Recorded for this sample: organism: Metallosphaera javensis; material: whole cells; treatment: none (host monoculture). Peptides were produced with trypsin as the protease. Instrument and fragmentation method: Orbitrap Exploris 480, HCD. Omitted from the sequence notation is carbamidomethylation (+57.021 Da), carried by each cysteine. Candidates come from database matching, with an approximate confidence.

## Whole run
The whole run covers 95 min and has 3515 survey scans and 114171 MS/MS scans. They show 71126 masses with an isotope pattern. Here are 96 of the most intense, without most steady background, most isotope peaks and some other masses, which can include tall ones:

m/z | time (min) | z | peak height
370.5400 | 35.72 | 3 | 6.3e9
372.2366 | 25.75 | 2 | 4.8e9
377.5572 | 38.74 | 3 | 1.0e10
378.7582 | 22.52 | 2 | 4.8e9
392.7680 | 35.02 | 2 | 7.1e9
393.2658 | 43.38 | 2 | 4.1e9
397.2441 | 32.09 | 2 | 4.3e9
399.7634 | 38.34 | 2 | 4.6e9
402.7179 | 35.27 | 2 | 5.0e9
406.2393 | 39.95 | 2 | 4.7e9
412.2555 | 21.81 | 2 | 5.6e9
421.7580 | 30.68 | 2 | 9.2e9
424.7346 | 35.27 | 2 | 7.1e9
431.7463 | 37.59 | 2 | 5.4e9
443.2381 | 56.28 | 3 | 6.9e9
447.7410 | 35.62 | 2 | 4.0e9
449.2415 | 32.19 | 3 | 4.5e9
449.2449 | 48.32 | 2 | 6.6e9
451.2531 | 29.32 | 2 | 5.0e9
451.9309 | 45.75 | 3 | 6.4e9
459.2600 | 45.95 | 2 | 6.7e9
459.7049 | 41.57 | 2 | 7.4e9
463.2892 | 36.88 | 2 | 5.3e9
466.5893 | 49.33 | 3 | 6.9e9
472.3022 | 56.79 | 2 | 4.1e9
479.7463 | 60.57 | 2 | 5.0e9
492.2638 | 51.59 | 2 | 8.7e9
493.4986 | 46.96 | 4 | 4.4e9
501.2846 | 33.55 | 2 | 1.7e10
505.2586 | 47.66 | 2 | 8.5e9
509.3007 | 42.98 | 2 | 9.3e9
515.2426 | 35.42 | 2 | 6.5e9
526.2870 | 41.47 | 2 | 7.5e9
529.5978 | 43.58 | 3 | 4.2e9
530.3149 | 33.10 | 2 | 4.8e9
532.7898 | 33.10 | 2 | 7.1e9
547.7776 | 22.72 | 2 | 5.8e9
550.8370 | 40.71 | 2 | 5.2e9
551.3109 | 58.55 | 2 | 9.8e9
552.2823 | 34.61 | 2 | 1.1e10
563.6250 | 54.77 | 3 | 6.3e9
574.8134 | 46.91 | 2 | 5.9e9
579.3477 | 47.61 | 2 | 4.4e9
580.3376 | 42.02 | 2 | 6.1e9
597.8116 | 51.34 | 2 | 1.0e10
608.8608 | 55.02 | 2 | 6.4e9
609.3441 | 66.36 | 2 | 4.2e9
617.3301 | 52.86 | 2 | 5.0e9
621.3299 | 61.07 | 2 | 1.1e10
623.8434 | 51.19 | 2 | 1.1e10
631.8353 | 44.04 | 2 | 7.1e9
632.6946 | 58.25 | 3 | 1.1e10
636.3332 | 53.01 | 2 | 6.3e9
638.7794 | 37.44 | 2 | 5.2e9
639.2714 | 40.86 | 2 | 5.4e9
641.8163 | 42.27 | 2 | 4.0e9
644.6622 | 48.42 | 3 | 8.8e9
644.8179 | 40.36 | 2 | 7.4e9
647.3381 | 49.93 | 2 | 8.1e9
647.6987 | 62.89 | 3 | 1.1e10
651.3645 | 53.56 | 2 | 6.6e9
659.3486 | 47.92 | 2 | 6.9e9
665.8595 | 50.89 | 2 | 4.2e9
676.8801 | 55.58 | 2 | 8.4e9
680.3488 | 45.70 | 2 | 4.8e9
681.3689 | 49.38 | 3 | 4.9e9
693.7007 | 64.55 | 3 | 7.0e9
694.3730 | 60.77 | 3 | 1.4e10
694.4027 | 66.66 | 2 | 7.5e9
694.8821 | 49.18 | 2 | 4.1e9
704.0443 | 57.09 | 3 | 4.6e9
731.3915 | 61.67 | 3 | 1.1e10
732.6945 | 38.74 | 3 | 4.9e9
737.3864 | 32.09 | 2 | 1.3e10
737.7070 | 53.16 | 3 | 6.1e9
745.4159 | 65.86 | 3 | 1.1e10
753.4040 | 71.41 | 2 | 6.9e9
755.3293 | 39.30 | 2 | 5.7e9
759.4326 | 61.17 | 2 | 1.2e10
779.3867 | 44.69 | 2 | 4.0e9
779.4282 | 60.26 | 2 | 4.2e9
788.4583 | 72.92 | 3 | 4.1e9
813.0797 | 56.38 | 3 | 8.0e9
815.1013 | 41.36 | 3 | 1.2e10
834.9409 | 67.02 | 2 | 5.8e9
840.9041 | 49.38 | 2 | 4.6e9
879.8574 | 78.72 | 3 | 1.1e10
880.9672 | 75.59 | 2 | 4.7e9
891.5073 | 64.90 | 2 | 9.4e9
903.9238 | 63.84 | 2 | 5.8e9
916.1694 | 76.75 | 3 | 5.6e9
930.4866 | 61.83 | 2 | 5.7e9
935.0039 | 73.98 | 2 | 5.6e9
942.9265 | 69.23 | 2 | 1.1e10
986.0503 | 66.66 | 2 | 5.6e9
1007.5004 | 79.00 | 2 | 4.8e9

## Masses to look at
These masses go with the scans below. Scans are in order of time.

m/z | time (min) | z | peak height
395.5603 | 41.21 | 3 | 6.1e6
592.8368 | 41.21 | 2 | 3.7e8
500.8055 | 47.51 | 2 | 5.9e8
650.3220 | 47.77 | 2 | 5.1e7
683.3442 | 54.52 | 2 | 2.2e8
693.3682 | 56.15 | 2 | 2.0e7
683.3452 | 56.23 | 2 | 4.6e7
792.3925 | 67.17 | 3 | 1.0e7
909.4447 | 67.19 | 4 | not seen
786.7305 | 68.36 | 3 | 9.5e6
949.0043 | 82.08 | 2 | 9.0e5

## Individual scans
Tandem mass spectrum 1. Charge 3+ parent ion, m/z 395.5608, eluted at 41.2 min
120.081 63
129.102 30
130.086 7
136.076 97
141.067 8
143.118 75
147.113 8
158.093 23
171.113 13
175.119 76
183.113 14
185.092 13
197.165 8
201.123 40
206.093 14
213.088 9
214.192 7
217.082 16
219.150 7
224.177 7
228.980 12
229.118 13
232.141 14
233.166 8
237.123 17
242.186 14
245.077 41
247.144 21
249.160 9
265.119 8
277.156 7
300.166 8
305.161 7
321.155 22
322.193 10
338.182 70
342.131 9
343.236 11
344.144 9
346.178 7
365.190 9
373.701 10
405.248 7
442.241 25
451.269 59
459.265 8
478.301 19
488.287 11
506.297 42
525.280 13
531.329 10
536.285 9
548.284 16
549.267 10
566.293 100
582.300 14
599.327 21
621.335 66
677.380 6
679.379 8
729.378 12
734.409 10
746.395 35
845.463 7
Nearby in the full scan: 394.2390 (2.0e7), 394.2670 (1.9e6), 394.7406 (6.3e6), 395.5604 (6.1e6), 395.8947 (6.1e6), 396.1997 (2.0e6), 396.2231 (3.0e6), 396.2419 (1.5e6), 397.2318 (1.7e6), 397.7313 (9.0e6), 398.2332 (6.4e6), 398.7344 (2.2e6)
Leading candidate: KLTYLDLYR
How sure: near certain
Explained peaks:
120.081 63 none
129.102 30 none
130.086 7 none
136.076 97 Y immonium
141.067 8 none
143.118 75 none
147.113 8 none
158.093 23 y1-NH3
171.113 13 none
175.119 76 y1
183.113 14 none
185.092 13 none
197.165 8 none
201.123 40 internal LD-CO
206.093 14 none
213.088 9 none
214.192 7 a2
217.082 16 none
219.150 7 none
224.177 7 b2-H2O
228.980 12 none
229.118 13 internal LD
232.141 14 none
233.166 8 none
237.123 17 internal TY-CO
242.186 14 b2
245.077 41 none
247.144 21 none
249.160 9 internal YL-CO
265.119 8 internal TY
277.156 7 internal YL
300.166 8 none
305.161 7 none
321.155 22 y2-NH3
322.193 10 none
338.182 70 y2
342.131 9 none
343.236 11 b3
344.144 9 none
346.178 7 none
365.190 9 none
373.701 10 none
405.248 7 none
442.241 25 none
451.269 59 y3
459.265 8 none
478.301 19 a4
488.287 11 b4-H2O
506.297 42 b4
525.280 13 none
531.329 10 none
536.285 9 none
548.284 16 y4-H2O
549.267 10 y4-NH3
566.293 100 y4
582.300 14 none
599.327 21 none
621.335 66 none
677.380 6 none
679.379 8 y5
729.378 12 none
734.409 10 b6
746.395 35 none
845.463 7 none

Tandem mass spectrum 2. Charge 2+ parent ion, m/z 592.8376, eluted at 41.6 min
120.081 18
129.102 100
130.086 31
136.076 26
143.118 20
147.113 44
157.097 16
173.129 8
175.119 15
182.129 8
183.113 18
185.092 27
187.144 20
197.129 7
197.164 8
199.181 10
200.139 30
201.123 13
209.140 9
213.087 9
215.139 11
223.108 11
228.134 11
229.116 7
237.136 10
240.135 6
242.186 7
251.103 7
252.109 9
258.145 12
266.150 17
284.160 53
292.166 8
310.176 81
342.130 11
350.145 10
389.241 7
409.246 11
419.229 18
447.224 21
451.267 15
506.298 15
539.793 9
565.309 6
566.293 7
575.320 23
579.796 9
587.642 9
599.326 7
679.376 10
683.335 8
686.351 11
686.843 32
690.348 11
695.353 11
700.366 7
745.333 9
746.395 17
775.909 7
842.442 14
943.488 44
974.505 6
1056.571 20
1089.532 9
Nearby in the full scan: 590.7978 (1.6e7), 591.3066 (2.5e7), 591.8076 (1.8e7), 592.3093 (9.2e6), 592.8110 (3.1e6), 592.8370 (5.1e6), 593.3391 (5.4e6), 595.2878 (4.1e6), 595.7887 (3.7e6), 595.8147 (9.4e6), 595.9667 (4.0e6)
Same neutral mass as scan 1, in a different charge state and at about the same time. Shared peaks include scan 1's b2, b4, y1, y3, y4 and y5.
Leading candidate: KLTYLDLYR
How sure: near certain
Explained peaks:
120.081 18 none
129.102 100 none
130.086 31 none
136.076 26 Y immonium
143.118 20 none
147.113 44 none
157.097 16 none
173.129 8 none
175.119 15 y1
182.129 8 none
183.113 18 none
185.092 27 none
187.144 20 none
197.129 7 none
197.164 8 none
199.181 10 none
200.139 30 none
201.123 13 none
209.140 9 none
213.087 9 none
215.139 11 none
223.108 11 none
228.134 11 none
229.116 7 none
237.136 10 none
240.135 6 none
242.186 7 b2
251.103 7 none
252.109 9 none
258.145 12 none
266.150 17 none
284.160 53 none
292.166 8 none
310.176 81 none
342.130 11 none
350.145 10 none
389.241 7 none
409.246 11 none
419.229 18 none
447.224 21 none
451.267 15 y3
506.298 15 b4
539.793 9 none
565.309 6 none
566.293 7 y4
575.320 23 none
579.796 9 none
587.642 9 none
599.326 7 none
679.376 10 y5
683.335 8 none
686.351 11 none
686.843 32 none
690.348 11 none
695.353 11 none
700.366 7 none
745.333 9 none
746.395 17 none
775.909 7 none
842.442 14 y6
943.488 44 y7
974.505 6 none
1056.571 20 y8
1089.532 9 none

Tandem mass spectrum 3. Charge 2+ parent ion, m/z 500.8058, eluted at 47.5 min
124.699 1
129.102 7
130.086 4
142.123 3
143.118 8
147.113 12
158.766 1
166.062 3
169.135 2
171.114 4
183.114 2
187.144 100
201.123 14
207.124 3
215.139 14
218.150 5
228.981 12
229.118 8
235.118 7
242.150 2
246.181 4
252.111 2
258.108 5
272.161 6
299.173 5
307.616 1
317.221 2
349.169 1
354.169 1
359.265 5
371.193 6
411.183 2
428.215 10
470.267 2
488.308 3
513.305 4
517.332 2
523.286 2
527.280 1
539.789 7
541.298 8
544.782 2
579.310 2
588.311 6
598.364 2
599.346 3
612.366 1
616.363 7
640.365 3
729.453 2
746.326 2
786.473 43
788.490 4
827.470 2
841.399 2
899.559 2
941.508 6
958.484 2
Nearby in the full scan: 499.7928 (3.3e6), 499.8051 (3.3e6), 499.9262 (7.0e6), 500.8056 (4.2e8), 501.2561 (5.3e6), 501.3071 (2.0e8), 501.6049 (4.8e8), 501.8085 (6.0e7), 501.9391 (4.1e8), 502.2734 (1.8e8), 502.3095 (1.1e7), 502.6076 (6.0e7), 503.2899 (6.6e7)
Leading candidate: TLGIQELVK
How sure: near certain
Explained peaks:
124.699 1 none
129.102 7 y1-H2O
130.086 4 y1-NH3
142.123 3 none
143.118 8 internal LG-CO
147.113 12 y1
158.766 1 none
166.062 3 none
169.135 2 none
171.114 4 internal LG
183.114 2 none
187.144 100 a2
201.123 14 none
207.124 3 none
215.139 14 b2
218.150 5 none
228.981 12 none
229.118 8 none
235.118 7 none
242.150 2 internal IQ
246.181 4 y2
252.111 2 none
258.108 5 internal QE
272.161 6 b3
299.173 5 internal GIQ
307.616 1 none
317.221 2 none
349.169 1 none
354.169 1 none
359.265 5 y3
371.193 6 internal IQE
411.183 2 none
428.215 10 internal GIQE
470.267 2 none
488.308 3 y4
513.305 4 b5
517.332 2 none
523.286 2 none
527.280 1 none
539.789 7 none
541.298 8 none
544.782 2 none
579.310 2 none
588.311 6 none
598.364 2 y5-H2O
599.346 3 y5-NH3
612.366 1 none
616.363 7 y5
640.365 3 none
729.453 2 y6
746.326 2 none
786.473 43 y7
788.490 4 none
827.470 2 none
841.399 2 none
899.559 2 y8
941.508 6 none
958.484 2 none
Probable second peptide in the scan: VEVPHNFYSIVAK [z=3] - y2 218.150, b2 229.118, y3 317.221, y5 517.332, y7 827.470, y8 941.508

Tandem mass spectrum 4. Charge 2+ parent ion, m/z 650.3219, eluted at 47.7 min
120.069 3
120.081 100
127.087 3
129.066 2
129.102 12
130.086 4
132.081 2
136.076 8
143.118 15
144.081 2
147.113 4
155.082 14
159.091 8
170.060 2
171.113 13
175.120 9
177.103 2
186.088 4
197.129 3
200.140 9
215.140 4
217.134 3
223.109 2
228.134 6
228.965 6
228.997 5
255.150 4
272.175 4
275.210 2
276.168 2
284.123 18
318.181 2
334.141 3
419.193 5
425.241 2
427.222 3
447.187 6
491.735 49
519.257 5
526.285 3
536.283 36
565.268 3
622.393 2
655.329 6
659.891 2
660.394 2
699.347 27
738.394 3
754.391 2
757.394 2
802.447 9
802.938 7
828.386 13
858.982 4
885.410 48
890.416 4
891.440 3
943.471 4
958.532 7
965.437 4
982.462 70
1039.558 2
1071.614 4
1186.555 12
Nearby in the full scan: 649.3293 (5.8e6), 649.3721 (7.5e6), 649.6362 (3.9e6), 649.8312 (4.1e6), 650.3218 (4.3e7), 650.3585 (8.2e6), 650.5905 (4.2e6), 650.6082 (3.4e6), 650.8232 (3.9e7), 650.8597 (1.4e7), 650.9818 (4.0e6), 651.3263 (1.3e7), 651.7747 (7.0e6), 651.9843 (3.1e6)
Leading candidate: IGFPGEYPYTR
How sure: near certain
Explained peaks:
120.069 3 none
120.081 100 F immonium
127.087 3 internal PG-CO
129.066 2 none
129.102 12 none
130.086 4 none
132.081 2 none
136.076 8 Y immonium
143.118 15 a2
144.081 2 none
147.113 4 none
155.082 14 internal PG
159.091 8 none
170.060 2 none
171.113 13 b2
175.120 9 y1
177.103 2 none
186.088 4 none
197.129 3 none
200.140 9 none
215.140 4 none
217.134 3 none
223.109 2 none
228.134 6 none
228.965 6 none
228.997 5 none
255.150 4 none
272.175 4 none
275.210 2 none
276.168 2 y2
284.123 18 internal PGE
318.181 2 b3
334.141 3 none
419.193 5 none
425.241 2 none
427.222 3 none
447.187 6 internal PGEY
491.735 49 y8 2+
519.257 5 y4-NH3
526.285 3 none
536.283 36 y4
565.268 3 y9 2+
622.393 2 none
655.329 6 none
659.891 2 none
660.394 2 none
699.347 27 y5
738.394 3 none
754.391 2 none
757.394 2 none
802.447 9 none
802.938 7 none
828.386 13 y6
858.982 4 none
885.410 48 y7
890.416 4 none
891.440 3 none
943.471 4 none
958.532 7 none
965.437 4 y8-NH3
982.462 70 y8
1039.558 2 none
1071.614 4 none
1186.555 12 y10

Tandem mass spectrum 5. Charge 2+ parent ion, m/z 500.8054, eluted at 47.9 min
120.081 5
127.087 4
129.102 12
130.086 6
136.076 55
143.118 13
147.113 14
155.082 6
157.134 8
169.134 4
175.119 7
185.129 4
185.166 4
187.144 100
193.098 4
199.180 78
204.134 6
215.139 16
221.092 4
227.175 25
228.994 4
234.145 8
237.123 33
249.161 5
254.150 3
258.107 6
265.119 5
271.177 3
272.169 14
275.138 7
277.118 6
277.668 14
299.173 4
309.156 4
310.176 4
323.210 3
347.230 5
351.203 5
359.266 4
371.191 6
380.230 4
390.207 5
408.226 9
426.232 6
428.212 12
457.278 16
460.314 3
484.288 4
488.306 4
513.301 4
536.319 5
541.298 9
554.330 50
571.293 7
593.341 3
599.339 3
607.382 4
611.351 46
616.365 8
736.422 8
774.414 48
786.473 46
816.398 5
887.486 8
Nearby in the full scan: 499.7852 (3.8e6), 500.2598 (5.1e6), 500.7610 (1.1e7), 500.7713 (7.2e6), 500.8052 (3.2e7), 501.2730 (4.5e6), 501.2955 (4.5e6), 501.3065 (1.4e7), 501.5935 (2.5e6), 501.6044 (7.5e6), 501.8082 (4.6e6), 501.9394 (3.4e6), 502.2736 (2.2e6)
Same precursor as scan 3 and at about the same time. The peaks in common include scan 3's b2, b5, y1, y3, y4, y5 and y7.
Leading candidate: TLGIQELVK
How sure: near certain
Explained peaks:
120.081 5 none
127.087 4 none
129.102 12 y1-H2O
130.086 6 y1-NH3
136.076 55 none
143.118 13 none
147.113 14 y1
155.082 6 none
157.134 8 none
169.134 4 none
175.119 7 none
185.129 4 none
185.166 4 none
187.144 100 a2
193.098 4 none
199.180 78 none
204.134 6 none
215.139 16 b2
221.092 4 none
227.175 25 none
228.994 4 none
234.145 8 none
237.123 33 none
249.161 5 none
254.150 3 b3-H2O
258.107 6 none
265.119 5 none
271.177 3 none
272.169 14 none
275.138 7 none
277.118 6 none
277.668 14 none
299.173 4 internal GIQ
309.156 4 none
310.176 4 none
323.210 3 none
347.230 5 none
351.203 5 none
359.266 4 y3
371.191 6 internal IQE
380.230 4 none
390.207 5 none
408.226 9 none
426.232 6 none
428.212 12 internal GIQE
457.278 16 none
460.314 3 none
484.288 4 none
488.306 4 y4
513.301 4 b5
536.319 5 none
541.298 9 none
554.330 50 none
571.293 7 none
593.341 3 none
599.339 3 y5-NH3
607.382 4 none
611.351 46 none
616.365 8 y5
736.422 8 none
774.414 48 none
786.473 46 y7
816.398 5 none
887.486 8 none

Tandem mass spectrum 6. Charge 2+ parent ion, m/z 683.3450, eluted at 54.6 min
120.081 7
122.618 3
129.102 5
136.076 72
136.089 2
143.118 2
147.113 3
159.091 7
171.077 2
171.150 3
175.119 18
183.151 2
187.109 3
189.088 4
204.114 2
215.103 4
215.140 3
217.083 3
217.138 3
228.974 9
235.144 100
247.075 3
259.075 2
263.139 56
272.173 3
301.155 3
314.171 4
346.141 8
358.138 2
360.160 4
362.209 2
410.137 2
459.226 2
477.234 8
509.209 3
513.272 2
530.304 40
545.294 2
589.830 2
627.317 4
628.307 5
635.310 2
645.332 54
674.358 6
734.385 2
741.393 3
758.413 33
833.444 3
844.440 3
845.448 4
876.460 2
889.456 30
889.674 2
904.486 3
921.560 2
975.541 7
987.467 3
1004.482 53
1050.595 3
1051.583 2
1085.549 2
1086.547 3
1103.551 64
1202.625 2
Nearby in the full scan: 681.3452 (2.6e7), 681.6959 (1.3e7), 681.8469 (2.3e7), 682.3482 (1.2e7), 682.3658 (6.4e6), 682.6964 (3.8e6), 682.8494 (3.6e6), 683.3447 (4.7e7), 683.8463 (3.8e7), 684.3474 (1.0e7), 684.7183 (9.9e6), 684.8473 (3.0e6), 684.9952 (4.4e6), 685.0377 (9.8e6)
Leading candidate: YVVDMLNGS(+27.99)AIR
How sure: very likely
Explained peaks:
120.081 7 none
122.618 3 none
129.102 5 none
136.076 72 Y immonium
136.089 2 none
143.118 2 none
147.113 3 none
159.091 7 none
171.077 2 none
171.150 3 none
175.119 18 y1
183.151 2 none
187.109 3 internal VD-CO
189.088 4 none
204.114 2 none
215.103 4 internal VD
215.140 3 none
217.083 3 none
217.138 3 none
228.974 9 none
235.144 100 a2
247.075 3 internal DM
259.075 2 none
263.139 56 b2
272.173 3 none
301.155 3 none
314.171 4 internal VVD
346.141 8 internal VDM
358.138 2 internal NGS(+27.99)A
360.160 4 internal DML
362.209 2 b3
410.137 2 none
459.226 2 b4-H2O
477.234 8 b4
509.209 3 none
513.272 2 none
530.304 40 none
545.294 2 none
589.830 2 none
627.317 4 y6-H2O
628.307 5 y6-NH3
635.310 2 none
645.332 54 y6
674.358 6 none
734.385 2 none
741.393 3 y7-NH3
758.413 33 y7
833.444 3 none
844.440 3 none
845.448 4 none
876.460 2 none
889.456 30 y8
889.674 2 none
904.486 3 none
921.560 2 none
975.541 7 none
987.467 3 none
1004.482 53 y9
1050.595 3 none
1051.583 2 none
1085.549 2 y10-H2O
1086.547 3 none
1103.551 64 y10
1202.625 2 y11

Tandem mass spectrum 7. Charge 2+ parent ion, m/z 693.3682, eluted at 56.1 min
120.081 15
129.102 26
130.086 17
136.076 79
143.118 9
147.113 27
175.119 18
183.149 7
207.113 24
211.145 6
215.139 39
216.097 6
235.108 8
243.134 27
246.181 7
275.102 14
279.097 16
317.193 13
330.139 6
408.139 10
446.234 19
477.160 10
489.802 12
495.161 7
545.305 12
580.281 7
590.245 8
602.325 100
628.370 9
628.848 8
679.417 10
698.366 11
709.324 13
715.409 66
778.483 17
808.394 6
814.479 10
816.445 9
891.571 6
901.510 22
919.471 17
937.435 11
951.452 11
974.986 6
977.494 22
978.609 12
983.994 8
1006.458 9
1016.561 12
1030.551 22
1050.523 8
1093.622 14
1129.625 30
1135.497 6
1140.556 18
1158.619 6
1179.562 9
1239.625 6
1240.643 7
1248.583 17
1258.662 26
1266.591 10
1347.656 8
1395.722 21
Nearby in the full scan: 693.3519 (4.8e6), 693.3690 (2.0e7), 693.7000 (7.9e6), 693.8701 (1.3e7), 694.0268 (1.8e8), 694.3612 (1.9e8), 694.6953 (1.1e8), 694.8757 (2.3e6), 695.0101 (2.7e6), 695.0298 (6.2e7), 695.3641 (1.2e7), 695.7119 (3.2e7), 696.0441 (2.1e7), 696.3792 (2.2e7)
Leading candidate: (+42.01)-SYDSIVKQYLK
How sure: near certain
Explained peaks:
120.081 15 none
129.102 26 y1-H2O
130.086 17 y1-NH3
136.076 79 Y immonium
143.118 9 none
147.113 27 y1
175.119 18 none
183.149 7 none
207.113 24 none
211.145 6 none
215.139 39 none
216.097 6 none
235.108 8 none
243.134 27 none
246.181 7 none
275.102 14 b2-H2O
279.097 16 none
317.193 13 none
330.139 6 none
408.139 10 b3
446.234 19 none
477.160 10 b4-H2O
489.802 12 y8 2+
495.161 7 none
545.305 12 none
580.281 7 none
590.245 8 b5-H2O
602.325 100 none
628.370 9 none
628.848 8 y10 2+
679.417 10 y5
698.366 11 none
709.324 13 none
715.409 66 none
778.483 17 y6
808.394 6 none
814.479 10 none
816.445 9 none
891.571 6 y7
901.510 22 none
919.471 17 none
937.435 11 none
951.452 11 none
974.986 6 none
977.494 22 none
978.609 12 y8
983.994 8 none
1006.458 9 none
1016.561 12 none
1030.551 22 none
1050.523 8 none
1093.622 14 y9
1129.625 30 none
1135.497 6 none
1140.556 18 none
1158.619 6 none
1179.562 9 none
1239.625 6 b10
1240.643 7 none
1248.583 17 none
1258.662 26 none
1266.591 10 none
1347.656 8 none
1395.722 21 none
Probable second peptide in the scan: IETNNLHEVESVLGVEAAR [z=3] - y1 175.119, b2 243.134, y3 317.193, y4 446.234, y5 545.305, y6 602.325, y7 715.409, y8 814.479, y9 901.510, b8 951.452, y10 1030.551, b9 1050.523, y11 1129.625, b10 1179.562, y12 1258.662, b11 1266.591, y13 1395.722

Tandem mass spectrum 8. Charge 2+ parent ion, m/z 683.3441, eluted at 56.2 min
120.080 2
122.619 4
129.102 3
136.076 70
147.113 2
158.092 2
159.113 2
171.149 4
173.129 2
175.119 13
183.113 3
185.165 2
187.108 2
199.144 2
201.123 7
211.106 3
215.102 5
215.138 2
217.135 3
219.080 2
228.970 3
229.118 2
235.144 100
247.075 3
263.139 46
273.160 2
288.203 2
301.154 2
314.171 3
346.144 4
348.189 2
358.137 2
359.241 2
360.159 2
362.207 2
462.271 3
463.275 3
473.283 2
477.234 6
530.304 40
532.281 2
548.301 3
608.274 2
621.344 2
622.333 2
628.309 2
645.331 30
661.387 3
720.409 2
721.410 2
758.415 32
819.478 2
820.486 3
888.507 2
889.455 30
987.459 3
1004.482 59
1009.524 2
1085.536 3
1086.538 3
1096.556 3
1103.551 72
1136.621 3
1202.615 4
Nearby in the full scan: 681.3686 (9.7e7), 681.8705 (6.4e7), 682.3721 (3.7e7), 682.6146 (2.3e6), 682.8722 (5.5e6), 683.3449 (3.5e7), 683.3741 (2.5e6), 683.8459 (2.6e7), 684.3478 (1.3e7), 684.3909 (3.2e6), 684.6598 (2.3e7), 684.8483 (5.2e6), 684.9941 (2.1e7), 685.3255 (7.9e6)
Same precursor as scan 6, but 2 min later. Recurring here: scan 6's b4, y1, y6, y7, y8, y9, y10 and y11.
Leading candidate: YVVDMLNGS(+27.99)AIR
How sure: very likely
Explained peaks:
120.080 2 none
122.619 4 none
129.102 3 none
136.076 70 Y immonium
147.113 2 none
158.092 2 y1-NH3
159.113 2 none
171.149 4 internal VV-CO
173.129 2 none
175.119 13 y1
183.113 3 none
185.165 2 none
187.108 2 internal VD-CO
199.144 2 internal VV
201.123 7 none
211.106 3 none
215.102 5 internal VD
215.138 2 none
217.135 3 none
219.080 2 internal DM-CO
228.970 3 none
229.118 2 none
235.144 100 a2
247.075 3 internal DM
263.139 46 b2
273.160 2 none
288.203 2 y2
301.154 2 none
314.171 3 internal VVD
346.144 4 internal VDM
348.189 2 none
358.137 2 internal NGS(+27.99)A
359.241 2 y3
360.159 2 internal DML
362.207 2 b3
462.271 3 none
463.275 3 none
473.283 2 none
477.234 6 b4
530.304 40 none
532.281 2 none
548.301 3 none
608.274 2 b5
621.344 2 none
622.333 2 none
628.309 2 y6-NH3
645.331 30 y6
661.387 3 none
720.409 2 none
721.410 2 none
758.415 32 y7
819.478 2 none
820.486 3 none
888.507 2 none
889.455 30 y8
987.459 3 y9-NH3
1004.482 59 y9
1009.524 2 none
1085.536 3 y10-H2O
1086.538 3 y10-H2O 13C
1096.556 3 none
1103.551 72 y10
1136.621 3 none
1202.615 4 y11

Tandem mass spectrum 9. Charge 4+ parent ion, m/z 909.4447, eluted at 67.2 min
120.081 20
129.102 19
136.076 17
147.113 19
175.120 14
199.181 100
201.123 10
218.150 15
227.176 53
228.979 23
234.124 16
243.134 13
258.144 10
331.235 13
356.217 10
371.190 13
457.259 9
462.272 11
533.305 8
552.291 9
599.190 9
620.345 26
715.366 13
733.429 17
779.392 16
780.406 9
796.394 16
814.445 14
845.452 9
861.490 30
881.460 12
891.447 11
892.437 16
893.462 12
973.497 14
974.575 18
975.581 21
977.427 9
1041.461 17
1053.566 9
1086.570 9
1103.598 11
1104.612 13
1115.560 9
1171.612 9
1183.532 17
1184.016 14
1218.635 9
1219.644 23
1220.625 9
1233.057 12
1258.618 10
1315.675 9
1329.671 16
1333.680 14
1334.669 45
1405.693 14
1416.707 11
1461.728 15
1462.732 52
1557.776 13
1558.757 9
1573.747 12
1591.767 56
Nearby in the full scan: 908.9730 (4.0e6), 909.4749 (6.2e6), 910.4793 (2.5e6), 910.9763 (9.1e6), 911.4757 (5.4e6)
Leading candidate: RDGTITAVVGTVVGNLGAPYRDANDDDSGNVMSAAR
How sure: very likely
Explained peaks:
120.081 20 none
129.102 19 none
136.076 17 Y immonium
147.113 19 none
175.120 14 y1
199.181 100 none
201.123 10 none
218.150 15 none
227.176 53 none
228.979 23 none
234.124 16 none
243.134 13 none
258.144 10 none
331.235 13 none
356.217 10 none
371.190 13 none
457.259 9 b9 2+
462.272 11 none
533.305 8 none
552.291 9 none
599.190 9 none
620.345 26 none
715.366 13 b7
733.429 17 none
779.392 16 none
780.406 9 none
796.394 16 none
814.445 14 b8
845.452 9 none
861.490 30 none
881.460 12 none
891.447 11 none
892.437 16 y9
893.462 12 none
973.497 14 none
974.575 18 none
975.581 21 none
977.427 9 y18 2+
1041.461 17 y20 2+
1053.566 9 b11-H2O
1086.570 9 none
1103.598 11 none
1104.612 13 none
1115.560 9 none
1171.612 9 none
1183.532 17 y23 2+
1184.016 14 none
1218.635 9 none
1219.644 23 none
1220.625 9 none
1233.057 12 y24 2+
1258.618 10 none
1315.675 9 none
1329.671 16 none
1333.680 14 none
1334.669 45 none
1405.693 14 none
1416.707 11 none
1461.728 15 none
1462.732 52 none
1557.776 13 none
1558.757 9 none
1573.747 12 none
1591.767 56 none
Probable second peptide in the scan: IIEGADDEIQLSAMLAK [z=2] - y1 147.113, y2 218.150, b2 227.176, y3 331.235, b3 356.217, y6 620.345, y7 733.429, y8 861.490, y9 974.575, y12 1333.680, y14 1461.728

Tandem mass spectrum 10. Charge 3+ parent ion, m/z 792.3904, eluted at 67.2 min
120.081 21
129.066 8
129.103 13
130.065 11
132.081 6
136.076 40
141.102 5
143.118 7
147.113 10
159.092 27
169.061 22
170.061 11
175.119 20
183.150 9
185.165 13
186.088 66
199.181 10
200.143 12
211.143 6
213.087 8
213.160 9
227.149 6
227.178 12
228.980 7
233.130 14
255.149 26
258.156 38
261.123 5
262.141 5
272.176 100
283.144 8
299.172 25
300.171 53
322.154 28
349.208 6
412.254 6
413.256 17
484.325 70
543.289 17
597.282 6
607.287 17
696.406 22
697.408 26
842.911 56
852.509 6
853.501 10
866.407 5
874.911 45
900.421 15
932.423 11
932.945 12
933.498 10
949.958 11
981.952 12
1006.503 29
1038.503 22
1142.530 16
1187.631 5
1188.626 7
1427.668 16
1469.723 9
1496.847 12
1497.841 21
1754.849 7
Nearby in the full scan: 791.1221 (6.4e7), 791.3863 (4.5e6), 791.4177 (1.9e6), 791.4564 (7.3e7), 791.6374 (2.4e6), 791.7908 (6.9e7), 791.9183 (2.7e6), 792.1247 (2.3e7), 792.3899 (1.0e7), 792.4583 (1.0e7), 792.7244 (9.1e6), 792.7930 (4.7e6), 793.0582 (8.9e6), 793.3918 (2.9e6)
Leading candidate: WILVDPLTEDSVREN(+0.98)GIDM(+15.99)R
How sure: very likely
Explained peaks:
120.081 21 none
129.066 8 none
129.103 13 none
130.065 11 none
132.081 6 none
136.076 40 none
141.102 5 none
143.118 7 none
147.113 10 none
159.092 27 W immonium
169.061 22 none
170.061 11 none
175.119 20 y1
183.150 9 none
185.165 13 none
186.088 66 none
199.181 10 none
200.143 12 none
211.143 6 none
213.087 8 none
213.160 9 none
227.149 6 none
227.178 12 none
228.980 7 none
233.130 14 none
255.149 26 none
258.156 38 y2-CH4SO
261.123 5 none
262.141 5 none
272.176 100 a2
283.144 8 none
299.172 25 none
300.171 53 b2
322.154 28 y2
349.208 6 none
412.254 6 none
413.256 17 b3
484.325 70 none
543.289 17 y5-CH4SO
597.282 6 y10 2+
607.287 17 y5
696.406 22 none
697.408 26 none
842.911 56 y15-CH4SO 2+
852.509 6 none
853.501 10 none
866.407 5 none
874.911 45 y15 2+
900.421 15 y16-CH4SO 2+
932.423 11 y16 2+
932.945 12 none
933.498 10 none
949.958 11 y17-CH4SO 2+
981.952 12 y17 2+
1006.503 29 y18-CH4SO 2+
1038.503 22 y18 2+
1142.530 16 none
1187.631 5 none
1188.626 7 none
1427.668 16 none
1469.723 9 none
1496.847 12 none
1497.841 21 none
1754.849 7 none

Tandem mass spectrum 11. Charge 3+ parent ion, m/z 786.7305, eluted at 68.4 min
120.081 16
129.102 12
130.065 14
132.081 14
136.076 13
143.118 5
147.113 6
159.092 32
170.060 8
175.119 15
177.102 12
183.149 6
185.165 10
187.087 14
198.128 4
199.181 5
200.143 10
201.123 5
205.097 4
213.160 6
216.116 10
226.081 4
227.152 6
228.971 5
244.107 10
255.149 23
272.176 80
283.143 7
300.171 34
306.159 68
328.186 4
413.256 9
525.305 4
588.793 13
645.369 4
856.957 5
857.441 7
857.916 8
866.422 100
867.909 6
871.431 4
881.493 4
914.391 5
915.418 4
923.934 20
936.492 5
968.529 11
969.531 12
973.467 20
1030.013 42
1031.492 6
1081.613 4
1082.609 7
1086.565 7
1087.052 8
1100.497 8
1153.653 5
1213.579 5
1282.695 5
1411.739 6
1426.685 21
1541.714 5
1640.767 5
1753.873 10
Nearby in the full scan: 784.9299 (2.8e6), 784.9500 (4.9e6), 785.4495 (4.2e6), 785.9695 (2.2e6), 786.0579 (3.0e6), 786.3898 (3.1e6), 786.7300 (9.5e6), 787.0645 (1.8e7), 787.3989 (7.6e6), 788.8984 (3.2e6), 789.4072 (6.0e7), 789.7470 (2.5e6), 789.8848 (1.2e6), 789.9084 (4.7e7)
Against scan 10, the neutral mass is about 16.98 Da lighter. The peaks in common include that scan's b2, b3 and y1. Shifted by that mass, divided by the ion's charge: scan 10's y10 2+ to 588.793, y15 2+ to 866.422, y16 2+ to 923.934, y17 2+ to 973.467, y18 2+ to 1030.013.
Leading candidate: WILVDPLTEDSVRENGIDMR
How sure: very likely
Explained peaks:
120.081 16 none
129.102 12 none
130.065 14 none
132.081 14 none
136.076 13 none
143.118 5 none
147.113 6 none
159.092 32 W immonium
170.060 8 none
175.119 15 y1
177.102 12 none
183.149 6 none
185.165 10 internal LV-CO
187.087 14 none
198.128 4 none
199.181 5 none
200.143 10 none
201.123 5 none
205.097 4 none
213.160 6 internal LV
216.116 10 none
226.081 4 none
227.152 6 none
228.971 5 none
244.107 10 none
255.149 23 none
272.176 80 a2
283.143 7 none
300.171 34 b2
306.159 68 y2
328.186 4 internal LVD
413.256 9 b3
525.305 4 none
588.793 13 y10 2+
645.369 4 none
856.957 5 none
857.441 7 none
857.916 8 y15-NH3 2+
866.422 100 y15 2+
867.909 6 none
871.431 4 none
881.493 4 none
914.391 5 none
915.418 4 y16-NH3 2+
923.934 20 y16 2+
936.492 5 none
968.529 11 none
969.531 12 none
973.467 20 y17 2+
1030.013 42 y18 2+
1031.492 6 none
1081.613 4 none
1082.609 7 none
1086.565 7 none
1087.052 8 none
1100.497 8 none
1153.653 5 none
1213.579 5 none
1282.695 5 none
1411.739 6 none
1426.685 21 none
1541.714 5 none
1640.767 5 none
1753.873 10 none

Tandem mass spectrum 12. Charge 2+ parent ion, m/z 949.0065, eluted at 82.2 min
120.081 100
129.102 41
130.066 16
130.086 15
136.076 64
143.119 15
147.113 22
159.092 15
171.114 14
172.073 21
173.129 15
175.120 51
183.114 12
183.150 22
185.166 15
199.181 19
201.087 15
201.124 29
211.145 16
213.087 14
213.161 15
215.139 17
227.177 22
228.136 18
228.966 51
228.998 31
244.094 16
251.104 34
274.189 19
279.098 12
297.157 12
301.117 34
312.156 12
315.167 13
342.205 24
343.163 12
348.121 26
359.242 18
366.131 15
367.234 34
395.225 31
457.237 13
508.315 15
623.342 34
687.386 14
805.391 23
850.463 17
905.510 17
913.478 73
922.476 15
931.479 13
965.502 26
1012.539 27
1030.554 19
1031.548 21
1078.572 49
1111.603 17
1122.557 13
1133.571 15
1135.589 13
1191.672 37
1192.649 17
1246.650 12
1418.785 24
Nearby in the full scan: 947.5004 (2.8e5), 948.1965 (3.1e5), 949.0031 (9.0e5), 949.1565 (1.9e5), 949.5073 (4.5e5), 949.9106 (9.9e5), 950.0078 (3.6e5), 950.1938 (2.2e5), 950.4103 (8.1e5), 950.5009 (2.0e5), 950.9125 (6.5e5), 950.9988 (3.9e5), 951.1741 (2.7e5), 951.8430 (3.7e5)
Leading candidate: DYSLNLILDQVFESLK
How sure: very likely
Explained peaks:
120.081 100 F immonium
129.102 41 y1-H2O
130.066 16 none
130.086 15 y1-NH3
136.076 64 Y immonium
143.119 15 none
147.113 22 y1
159.092 15 none
171.114 14 none
172.073 21 none
173.129 15 none
175.120 51 none
183.114 12 none
183.150 22 none
185.166 15 none
199.181 19 none
201.087 15 none
201.124 29 none
211.145 16 none
213.087 14 none
213.161 15 none
215.139 17 none
227.177 22 none
228.136 18 none
228.966 51 none
228.998 31 none
244.094 16 none
251.104 34 a2
274.189 19 none
279.098 12 b2
297.157 12 internal SLN-H2O
301.117 34 none
312.156 12 none
315.167 13 internal SLN
342.205 24 internal ILD
343.163 12 internal DQV
348.121 26 b3-H2O
359.242 18 none
366.131 15 b3
367.234 34 none
395.225 31 none
457.237 13 none
508.315 15 none
623.342 34 y5
687.386 14 none
805.391 23 none
850.463 17 y7
905.510 17 none
913.478 73 none
922.476 15 none
931.479 13 none
965.502 26 y8
1012.539 27 none
1030.554 19 none
1031.548 21 none
1078.572 49 y9
1111.603 17 none
1122.557 13 none
1133.571 15 none
1135.589 13 none
1191.672 37 y10
1192.649 17 none
1246.650 12 none
1418.785 24 y12

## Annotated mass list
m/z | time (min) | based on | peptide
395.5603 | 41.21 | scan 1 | KLTYLDLYR
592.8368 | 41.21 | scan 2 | KLTYLDLYR
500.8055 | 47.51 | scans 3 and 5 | TLGIQELVK
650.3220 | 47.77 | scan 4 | IGFPGEYPYTR
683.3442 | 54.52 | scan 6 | YVVDMLNGS(+27.99)AIR
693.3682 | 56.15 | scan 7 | (+42.01)-SYDSIVKQYLK
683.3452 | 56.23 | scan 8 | YVVDMLNGS(+27.99)AIR
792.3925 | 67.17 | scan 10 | WILVDPLTEDSVREN(+0.98)GIDM(+15.99)R
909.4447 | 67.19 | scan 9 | RDGTITAVVGTVVGNLGAPYRDANDDDSGNVMSAAR
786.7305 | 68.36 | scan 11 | WILVDPLTEDSVRENGIDMR
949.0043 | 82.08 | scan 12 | DYSLNLILDQVFESLK